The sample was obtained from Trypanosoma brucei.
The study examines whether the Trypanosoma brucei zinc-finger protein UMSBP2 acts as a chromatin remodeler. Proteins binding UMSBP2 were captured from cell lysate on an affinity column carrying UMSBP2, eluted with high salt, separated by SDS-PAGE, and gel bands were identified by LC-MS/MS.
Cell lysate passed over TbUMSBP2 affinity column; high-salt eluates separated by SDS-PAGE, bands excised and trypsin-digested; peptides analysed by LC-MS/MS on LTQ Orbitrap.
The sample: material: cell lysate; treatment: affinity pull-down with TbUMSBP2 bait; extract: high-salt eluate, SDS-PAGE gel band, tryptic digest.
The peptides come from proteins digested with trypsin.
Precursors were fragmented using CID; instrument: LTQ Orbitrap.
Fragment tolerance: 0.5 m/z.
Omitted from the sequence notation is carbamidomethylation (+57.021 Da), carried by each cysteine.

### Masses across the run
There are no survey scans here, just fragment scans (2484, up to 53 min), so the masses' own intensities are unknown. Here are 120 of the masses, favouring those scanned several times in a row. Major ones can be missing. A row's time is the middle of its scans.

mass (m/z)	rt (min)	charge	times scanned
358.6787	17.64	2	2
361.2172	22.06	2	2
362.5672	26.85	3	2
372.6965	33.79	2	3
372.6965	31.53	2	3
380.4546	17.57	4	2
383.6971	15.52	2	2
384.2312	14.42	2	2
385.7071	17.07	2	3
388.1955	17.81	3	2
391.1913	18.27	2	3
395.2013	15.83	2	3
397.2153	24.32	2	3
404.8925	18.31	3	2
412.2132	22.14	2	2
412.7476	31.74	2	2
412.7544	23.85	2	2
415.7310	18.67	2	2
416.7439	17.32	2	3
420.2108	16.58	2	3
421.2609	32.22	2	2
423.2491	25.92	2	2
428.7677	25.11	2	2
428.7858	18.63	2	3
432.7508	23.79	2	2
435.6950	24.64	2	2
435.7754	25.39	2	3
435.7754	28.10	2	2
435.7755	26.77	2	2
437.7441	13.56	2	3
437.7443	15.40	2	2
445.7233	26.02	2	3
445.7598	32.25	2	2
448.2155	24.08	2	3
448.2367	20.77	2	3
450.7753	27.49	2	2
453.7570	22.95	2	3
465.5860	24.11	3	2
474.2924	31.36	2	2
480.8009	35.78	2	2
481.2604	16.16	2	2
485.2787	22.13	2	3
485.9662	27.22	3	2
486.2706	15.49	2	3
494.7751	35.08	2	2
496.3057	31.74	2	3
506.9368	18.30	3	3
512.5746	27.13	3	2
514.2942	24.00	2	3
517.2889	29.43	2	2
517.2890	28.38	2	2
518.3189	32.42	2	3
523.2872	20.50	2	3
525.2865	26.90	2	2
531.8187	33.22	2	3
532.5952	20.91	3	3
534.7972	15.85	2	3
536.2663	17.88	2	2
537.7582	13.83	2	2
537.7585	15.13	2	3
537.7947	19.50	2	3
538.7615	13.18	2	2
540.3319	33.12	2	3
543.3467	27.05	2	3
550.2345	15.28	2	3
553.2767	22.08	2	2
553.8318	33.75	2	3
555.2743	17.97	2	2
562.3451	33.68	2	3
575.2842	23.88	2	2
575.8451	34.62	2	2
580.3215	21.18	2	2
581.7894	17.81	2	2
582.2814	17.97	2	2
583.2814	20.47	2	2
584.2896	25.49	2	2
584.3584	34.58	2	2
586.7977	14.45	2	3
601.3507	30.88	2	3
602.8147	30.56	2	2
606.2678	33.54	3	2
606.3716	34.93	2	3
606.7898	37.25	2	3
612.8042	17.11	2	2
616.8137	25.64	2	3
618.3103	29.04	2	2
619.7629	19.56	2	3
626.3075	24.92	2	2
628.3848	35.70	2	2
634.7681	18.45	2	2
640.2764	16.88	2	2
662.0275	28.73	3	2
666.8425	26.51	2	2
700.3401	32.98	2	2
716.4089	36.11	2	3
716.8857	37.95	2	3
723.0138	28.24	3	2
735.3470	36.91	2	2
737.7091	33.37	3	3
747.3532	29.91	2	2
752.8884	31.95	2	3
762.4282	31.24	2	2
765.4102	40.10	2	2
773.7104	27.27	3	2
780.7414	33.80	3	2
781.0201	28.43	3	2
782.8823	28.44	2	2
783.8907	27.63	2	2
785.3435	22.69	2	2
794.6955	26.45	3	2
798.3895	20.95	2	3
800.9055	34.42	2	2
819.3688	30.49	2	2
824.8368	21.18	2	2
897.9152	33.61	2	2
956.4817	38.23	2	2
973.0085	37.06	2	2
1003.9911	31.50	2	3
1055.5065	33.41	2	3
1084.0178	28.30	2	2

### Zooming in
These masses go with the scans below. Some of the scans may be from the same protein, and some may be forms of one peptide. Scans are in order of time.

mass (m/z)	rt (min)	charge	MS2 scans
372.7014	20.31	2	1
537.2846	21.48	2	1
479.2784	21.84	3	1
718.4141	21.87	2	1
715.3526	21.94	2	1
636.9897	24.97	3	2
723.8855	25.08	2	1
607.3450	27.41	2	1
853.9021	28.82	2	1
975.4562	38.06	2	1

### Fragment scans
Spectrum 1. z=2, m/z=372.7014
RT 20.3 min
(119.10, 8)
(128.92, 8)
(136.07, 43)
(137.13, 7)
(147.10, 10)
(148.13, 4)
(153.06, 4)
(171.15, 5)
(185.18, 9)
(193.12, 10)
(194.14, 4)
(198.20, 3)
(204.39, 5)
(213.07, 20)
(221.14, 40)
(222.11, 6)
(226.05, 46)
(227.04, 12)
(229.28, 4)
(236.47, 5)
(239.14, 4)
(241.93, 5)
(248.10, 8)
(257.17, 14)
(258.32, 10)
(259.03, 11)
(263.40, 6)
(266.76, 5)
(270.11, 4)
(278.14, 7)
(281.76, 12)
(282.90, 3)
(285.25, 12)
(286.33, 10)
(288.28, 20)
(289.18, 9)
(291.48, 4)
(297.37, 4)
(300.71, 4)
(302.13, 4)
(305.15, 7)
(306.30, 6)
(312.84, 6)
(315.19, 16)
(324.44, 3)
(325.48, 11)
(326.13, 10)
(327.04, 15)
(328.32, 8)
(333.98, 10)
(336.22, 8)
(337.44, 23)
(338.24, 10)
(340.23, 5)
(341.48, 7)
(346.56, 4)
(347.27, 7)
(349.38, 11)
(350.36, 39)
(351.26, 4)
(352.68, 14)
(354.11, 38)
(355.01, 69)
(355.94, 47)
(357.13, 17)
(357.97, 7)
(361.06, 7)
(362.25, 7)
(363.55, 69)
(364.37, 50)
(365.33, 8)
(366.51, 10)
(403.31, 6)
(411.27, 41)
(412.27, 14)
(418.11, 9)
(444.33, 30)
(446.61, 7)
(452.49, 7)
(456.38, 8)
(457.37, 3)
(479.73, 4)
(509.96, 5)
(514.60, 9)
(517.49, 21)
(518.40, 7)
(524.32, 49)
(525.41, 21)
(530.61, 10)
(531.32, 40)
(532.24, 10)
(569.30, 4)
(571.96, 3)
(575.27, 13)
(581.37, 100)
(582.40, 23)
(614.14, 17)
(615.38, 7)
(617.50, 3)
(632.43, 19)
Call: no reliable match

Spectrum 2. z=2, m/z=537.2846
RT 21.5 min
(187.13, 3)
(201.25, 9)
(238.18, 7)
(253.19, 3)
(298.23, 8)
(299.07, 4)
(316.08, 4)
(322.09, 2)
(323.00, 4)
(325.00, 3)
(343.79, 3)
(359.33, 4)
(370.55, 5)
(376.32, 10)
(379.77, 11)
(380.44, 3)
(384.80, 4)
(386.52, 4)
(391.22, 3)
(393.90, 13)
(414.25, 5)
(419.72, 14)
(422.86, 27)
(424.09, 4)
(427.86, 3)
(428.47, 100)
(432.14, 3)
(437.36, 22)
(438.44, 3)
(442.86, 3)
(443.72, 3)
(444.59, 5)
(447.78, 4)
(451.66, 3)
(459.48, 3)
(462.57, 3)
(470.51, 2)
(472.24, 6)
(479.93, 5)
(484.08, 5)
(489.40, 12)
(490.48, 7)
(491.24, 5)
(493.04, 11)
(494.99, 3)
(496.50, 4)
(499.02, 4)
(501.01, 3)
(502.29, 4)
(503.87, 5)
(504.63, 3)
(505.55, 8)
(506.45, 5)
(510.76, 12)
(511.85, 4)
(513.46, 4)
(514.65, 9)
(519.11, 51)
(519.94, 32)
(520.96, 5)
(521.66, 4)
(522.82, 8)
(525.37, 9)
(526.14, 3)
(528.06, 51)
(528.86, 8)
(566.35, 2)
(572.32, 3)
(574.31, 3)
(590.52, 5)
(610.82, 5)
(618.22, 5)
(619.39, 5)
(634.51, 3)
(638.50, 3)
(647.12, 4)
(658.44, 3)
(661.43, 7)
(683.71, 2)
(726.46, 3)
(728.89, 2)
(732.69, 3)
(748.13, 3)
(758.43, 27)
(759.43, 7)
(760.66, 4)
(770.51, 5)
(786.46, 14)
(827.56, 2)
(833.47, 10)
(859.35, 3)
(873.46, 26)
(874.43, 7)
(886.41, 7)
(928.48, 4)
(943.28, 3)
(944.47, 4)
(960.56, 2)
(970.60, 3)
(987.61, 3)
Call: no confident match

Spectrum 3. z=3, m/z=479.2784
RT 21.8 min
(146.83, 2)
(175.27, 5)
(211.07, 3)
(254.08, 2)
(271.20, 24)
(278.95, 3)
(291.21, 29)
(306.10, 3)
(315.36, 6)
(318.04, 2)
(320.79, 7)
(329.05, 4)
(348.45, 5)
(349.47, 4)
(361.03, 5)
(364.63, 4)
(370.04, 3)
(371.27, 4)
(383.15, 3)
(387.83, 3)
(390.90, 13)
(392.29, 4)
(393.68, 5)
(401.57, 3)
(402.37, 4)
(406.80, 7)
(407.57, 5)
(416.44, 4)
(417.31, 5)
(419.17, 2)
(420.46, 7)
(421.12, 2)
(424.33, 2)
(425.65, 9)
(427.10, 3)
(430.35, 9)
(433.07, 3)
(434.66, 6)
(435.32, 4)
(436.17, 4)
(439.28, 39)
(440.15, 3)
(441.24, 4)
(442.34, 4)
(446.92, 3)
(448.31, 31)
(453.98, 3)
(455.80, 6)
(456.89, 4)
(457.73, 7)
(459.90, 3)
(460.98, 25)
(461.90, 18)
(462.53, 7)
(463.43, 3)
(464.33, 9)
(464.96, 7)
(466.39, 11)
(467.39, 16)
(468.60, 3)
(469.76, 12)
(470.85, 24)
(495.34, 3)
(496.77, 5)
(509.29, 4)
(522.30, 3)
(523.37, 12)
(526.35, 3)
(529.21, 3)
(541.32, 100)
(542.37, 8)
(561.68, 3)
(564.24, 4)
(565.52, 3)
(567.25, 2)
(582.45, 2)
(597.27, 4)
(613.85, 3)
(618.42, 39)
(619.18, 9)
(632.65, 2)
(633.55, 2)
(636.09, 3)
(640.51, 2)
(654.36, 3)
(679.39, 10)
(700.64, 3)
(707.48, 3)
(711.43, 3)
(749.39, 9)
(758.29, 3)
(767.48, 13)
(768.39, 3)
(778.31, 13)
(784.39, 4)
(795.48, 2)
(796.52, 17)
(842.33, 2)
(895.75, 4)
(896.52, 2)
Call: AETVKPVAVPEPAK (0.99)
From: Metal-binding domain-containing protein (TB927.1.750, Q4GZE3)
Fragment assignments: 271.20 y5^2; 439.28 b9-18^2; 448.31 b9^2; 523.37 y5-18; 529.21 b5; 541.32 y5; 542.37 y5 M+1; 618.42 y12^2; 711.43 y7; 796.52 b8

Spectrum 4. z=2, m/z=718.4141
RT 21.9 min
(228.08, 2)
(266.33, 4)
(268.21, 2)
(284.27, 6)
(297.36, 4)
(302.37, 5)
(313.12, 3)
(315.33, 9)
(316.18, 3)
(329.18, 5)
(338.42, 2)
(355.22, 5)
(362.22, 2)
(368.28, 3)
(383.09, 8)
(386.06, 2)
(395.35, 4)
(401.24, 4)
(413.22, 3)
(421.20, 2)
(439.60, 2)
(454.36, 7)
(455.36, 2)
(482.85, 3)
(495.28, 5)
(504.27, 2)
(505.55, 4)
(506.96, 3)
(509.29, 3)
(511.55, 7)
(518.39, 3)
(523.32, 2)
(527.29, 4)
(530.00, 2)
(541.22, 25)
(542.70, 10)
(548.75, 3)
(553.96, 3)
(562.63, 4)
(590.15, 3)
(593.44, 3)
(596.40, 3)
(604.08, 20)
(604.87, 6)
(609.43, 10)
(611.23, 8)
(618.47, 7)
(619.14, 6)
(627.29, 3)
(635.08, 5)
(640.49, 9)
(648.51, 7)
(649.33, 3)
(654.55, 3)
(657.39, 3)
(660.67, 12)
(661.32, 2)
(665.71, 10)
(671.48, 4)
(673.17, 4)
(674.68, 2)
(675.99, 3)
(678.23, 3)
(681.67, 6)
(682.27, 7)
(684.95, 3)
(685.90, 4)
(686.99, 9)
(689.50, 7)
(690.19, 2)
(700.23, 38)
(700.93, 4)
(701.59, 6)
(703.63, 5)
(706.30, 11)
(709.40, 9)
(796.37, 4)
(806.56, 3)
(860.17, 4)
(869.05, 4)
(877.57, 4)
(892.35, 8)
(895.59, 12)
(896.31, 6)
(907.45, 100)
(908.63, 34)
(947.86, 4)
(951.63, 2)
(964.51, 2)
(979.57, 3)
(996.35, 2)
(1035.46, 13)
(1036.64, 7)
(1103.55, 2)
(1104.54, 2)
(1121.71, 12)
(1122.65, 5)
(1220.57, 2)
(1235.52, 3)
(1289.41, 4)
Call: AETVKPVAVPEPAK (0.99)
From: Metal-binding domain-containing protein (TB927.1.750, Q4GZE3)
Fragment assignments: 284.27 b3-18; 315.33 y3; 383.09 b4-18; 401.24 b4; 523.32 y5-18; 541.22 y5; 609.43 b6-17; 640.49 y6; 709.40 precursor-18^2; 796.37 b8; 877.57 b9-18; 895.59 b9; 907.45 y9; 908.63 y9 M+1; 1035.46 y10; 1036.64 y10 M+1; 1121.71 b11; 1122.65 b11 M+1

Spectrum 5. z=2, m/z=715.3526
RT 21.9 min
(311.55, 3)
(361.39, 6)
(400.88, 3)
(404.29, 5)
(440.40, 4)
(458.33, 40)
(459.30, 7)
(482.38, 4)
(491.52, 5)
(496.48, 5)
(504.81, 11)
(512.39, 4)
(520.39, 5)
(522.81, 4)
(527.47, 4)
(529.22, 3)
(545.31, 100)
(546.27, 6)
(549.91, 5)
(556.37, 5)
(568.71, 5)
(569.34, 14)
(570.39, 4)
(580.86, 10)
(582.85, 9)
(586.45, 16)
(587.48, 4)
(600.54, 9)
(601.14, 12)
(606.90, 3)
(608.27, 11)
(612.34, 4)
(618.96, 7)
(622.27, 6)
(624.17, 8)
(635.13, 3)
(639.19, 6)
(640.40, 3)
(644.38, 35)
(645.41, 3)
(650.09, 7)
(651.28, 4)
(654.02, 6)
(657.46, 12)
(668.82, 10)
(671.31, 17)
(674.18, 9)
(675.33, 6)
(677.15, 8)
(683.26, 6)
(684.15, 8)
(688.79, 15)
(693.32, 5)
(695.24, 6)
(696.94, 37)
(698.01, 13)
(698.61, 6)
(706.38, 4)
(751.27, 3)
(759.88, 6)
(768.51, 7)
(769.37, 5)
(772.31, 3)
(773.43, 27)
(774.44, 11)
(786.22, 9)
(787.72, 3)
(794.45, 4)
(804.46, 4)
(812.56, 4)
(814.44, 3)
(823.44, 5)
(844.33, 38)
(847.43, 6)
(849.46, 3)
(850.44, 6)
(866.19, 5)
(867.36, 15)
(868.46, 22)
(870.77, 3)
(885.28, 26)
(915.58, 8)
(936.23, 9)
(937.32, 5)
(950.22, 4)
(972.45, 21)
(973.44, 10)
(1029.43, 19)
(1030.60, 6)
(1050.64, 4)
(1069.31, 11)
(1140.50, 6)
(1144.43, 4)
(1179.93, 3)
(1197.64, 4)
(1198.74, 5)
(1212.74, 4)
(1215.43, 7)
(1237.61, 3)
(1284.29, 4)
Call: TLADNAAEVSPEGR (0.99)
From: Damage-control phosphatase ARMT1-like metal-binding domain-containing protein (Tb07.27E10.470, Q57ZG8)
Fragment assignments: 361.39 y3; 458.33 y4; 459.30 y4 M+1; 545.31 y5; 546.27 y5 M+1; 569.34 b6-17; 570.39 b6-17 M+1; 586.45 b6; 587.48 b6 M+1; 608.27 y12^2; 644.38 y6; 645.41 y6 M+1; 657.46 b7; 773.43 y7; 774.44 y7 M+1; 786.22 b8; 844.33 y8; 867.36 b9-18; 868.46 b9-17; 885.28 b9; 915.58 y9; 972.45 b10; 973.44 b10 M+1; 1029.43 y10; 1030.60 y10 M+1; 1069.31 b11; 1197.64 y12-18; 1237.61 b13-18

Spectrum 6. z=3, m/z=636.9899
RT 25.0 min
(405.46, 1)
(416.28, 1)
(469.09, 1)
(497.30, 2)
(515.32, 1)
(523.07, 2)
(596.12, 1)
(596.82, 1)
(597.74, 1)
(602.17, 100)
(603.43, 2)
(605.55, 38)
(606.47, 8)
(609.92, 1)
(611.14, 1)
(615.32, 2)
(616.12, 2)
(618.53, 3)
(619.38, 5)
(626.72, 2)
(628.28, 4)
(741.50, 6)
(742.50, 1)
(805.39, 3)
Call: KGGGGAMGFSSGSEALPTAVK (0.90)
From: Chaperone protein DNAJ, putative (28H13.330, Q586W6)
Fragment assignments: 605.55 b14^2; 628.28 y6; 741.50 y15^2; 805.39 y17^2

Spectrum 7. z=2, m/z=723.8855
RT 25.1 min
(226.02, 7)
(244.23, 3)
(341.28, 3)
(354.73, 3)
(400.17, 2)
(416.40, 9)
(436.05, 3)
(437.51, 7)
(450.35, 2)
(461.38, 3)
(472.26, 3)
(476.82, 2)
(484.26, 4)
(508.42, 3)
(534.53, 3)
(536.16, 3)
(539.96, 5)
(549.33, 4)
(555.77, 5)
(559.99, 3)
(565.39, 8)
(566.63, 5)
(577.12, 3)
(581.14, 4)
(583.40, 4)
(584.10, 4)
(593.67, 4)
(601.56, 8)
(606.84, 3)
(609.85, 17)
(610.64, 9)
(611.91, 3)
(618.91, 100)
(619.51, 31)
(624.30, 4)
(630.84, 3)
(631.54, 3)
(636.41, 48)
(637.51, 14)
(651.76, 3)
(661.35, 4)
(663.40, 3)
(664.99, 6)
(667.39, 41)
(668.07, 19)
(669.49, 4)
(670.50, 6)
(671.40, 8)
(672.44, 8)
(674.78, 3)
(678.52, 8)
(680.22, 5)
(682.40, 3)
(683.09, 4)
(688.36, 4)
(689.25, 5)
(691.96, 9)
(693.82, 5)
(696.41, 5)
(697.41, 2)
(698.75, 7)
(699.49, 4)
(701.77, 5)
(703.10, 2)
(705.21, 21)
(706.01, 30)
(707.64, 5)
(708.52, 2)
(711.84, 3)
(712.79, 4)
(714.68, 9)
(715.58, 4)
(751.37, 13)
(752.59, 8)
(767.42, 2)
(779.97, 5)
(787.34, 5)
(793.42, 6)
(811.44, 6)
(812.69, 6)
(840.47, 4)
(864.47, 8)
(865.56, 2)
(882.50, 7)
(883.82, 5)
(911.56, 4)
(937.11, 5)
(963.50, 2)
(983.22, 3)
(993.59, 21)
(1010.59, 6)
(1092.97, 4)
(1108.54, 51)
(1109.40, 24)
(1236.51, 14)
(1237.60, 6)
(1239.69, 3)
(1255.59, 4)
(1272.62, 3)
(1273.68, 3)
Call: LPKDELDAQVYR (0.99)
From: Uncharacterized protein (Tb09.211.1800, Q38DX4)
Fragment assignments: 565.39 y4 or b5-18; 583.40 b5; 609.85 y10-18^2; 618.91 y10^2; 636.41 y5; 637.51 y5 M+1; 667.39 y11^2; 696.41 b6; 697.41 b6 M+1; 714.68 precursor-18^2; 751.37 y6; 793.42 b7-18; 811.44 b7; 864.47 y7; 882.50 b8; 993.59 y8; 1010.59 b9; 1108.54 y9; 1109.40 y9 M+1; 1236.51 y10; 1237.60 y10 M+1; 1255.59 b11-17; 1272.62 b11

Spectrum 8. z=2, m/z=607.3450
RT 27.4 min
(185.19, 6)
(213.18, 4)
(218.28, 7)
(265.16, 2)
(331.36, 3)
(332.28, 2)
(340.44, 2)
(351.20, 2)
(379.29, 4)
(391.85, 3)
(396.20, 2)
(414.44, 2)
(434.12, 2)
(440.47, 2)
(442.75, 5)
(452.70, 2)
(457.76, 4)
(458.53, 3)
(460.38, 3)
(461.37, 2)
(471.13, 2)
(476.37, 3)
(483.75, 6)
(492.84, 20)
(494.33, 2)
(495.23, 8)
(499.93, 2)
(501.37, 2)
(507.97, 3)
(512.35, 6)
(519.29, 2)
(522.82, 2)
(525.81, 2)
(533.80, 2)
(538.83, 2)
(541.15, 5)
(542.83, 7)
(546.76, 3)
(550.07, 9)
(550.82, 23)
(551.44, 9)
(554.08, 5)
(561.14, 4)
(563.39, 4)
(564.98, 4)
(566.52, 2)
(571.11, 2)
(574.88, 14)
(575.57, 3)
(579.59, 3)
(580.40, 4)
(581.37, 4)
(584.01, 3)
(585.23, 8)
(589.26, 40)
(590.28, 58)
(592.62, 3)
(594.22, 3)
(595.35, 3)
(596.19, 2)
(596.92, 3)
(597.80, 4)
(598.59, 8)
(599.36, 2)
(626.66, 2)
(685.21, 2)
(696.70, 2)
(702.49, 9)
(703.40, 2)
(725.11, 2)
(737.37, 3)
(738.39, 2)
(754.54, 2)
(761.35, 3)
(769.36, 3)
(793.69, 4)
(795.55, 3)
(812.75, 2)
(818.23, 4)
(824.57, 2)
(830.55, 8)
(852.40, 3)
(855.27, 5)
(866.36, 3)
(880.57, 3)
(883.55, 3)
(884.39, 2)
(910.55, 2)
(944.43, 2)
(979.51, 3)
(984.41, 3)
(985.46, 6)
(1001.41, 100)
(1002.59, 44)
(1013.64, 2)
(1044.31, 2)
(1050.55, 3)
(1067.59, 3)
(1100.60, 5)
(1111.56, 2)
Call: IVGNQLEEIAK (0.99)
From: Damage-control phosphatase ARMT1-like metal-binding domain-containing protein (Tb07.27E10.470, Q57ZG8)
Fragment assignments: 185.19 a2; 213.18 b2; 218.28 y2; 331.36 y3; 460.38 y4; 494.33 b5-18; 495.23 b5-17; 512.35 b5; 550.82 y10^2; 589.26 y5; 702.49 y6; 703.40 y6 M+1; 737.37 b7-17; 754.54 b7; 830.55 y7; 883.55 b8; 884.39 b8 M+1; 979.51 b9-17; 1001.41 y9; 1002.59 y9 M+1; 1050.55 b10-17; 1067.59 b10; 1100.60 y10

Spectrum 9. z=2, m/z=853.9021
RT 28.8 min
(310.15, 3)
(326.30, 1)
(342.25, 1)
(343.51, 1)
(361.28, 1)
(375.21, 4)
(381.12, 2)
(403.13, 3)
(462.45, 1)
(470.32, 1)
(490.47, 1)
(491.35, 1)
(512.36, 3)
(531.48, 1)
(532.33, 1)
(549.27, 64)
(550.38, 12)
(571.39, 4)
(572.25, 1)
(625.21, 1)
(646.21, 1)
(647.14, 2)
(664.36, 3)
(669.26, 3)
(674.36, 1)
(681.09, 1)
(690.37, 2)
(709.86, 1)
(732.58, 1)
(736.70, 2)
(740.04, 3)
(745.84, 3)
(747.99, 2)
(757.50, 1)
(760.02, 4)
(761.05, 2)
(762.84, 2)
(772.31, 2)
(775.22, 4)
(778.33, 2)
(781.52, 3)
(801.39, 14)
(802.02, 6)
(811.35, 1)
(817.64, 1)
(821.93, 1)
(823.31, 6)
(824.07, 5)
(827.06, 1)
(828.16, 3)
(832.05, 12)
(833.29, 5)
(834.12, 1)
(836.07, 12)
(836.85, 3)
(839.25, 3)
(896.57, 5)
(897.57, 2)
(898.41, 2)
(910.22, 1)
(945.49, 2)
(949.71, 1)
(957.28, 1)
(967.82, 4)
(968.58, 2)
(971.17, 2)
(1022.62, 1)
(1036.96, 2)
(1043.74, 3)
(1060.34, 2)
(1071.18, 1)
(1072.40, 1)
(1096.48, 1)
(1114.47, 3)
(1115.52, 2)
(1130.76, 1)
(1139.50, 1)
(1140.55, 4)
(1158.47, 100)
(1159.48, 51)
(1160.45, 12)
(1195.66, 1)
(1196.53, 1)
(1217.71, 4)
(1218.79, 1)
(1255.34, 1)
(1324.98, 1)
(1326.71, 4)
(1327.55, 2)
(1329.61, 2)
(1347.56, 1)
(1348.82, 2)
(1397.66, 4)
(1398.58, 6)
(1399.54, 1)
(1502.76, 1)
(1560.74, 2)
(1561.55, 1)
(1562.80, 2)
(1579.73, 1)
Call: no confident match

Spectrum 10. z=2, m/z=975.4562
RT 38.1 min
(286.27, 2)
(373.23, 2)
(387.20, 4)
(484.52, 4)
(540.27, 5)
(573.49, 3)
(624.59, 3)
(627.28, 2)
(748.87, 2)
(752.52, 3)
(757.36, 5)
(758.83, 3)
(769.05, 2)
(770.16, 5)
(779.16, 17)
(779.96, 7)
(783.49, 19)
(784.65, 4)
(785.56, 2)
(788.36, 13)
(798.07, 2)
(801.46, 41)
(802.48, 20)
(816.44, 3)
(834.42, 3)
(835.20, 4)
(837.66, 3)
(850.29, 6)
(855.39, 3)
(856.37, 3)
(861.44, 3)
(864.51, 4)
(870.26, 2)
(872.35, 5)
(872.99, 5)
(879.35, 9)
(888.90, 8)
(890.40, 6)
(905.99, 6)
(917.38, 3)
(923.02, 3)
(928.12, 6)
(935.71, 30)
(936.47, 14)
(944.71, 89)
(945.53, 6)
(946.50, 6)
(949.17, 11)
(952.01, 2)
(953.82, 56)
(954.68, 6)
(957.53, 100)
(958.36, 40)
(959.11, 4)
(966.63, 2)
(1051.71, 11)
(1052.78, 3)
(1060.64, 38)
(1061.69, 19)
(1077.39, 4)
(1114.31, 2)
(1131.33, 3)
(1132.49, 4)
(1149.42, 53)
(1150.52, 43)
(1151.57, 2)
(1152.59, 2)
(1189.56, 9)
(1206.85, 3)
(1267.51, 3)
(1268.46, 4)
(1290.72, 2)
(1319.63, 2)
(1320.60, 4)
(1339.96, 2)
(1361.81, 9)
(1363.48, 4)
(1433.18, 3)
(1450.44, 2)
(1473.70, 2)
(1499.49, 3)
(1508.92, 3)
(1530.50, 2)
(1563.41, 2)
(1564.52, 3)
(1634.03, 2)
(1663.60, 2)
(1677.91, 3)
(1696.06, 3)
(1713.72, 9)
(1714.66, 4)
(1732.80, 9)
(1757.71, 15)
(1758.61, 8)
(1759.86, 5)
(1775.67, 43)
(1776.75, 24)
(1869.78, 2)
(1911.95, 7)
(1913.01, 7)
Call: none found

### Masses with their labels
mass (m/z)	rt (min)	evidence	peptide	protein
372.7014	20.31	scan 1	unassigned	-
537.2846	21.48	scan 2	unassigned	-
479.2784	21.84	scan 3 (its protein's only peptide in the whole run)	AETVKPVAVPEPAK	TB927.1.750 (rests on one peptide)
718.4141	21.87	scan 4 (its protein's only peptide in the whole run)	AETVKPVAVPEPAK	TB927.1.750 (rests on one peptide)
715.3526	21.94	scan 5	TLADNAAEVSPEGR	Tb07.27E10.470
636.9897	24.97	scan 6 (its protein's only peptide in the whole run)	KGGGGAMGFSSGSEALPTAVK	28H13.330 (rests on one peptide)
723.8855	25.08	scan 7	LPKDELDAQVYR	Uncharacterized protein (Q38DX4)
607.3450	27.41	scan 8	IVGNQLEEIAK	Tb07.27E10.470
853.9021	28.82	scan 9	unassigned	-
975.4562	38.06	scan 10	unassigned	-

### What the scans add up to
- Scans 5 and 8: 2 peptides of Damage-control phosphatase ARMT1-like metal-binding domain-containing protein (Tb07.27E10.470, Q57ZG8). These scans cover residues 310-323 and 600-610 of its 898 residues.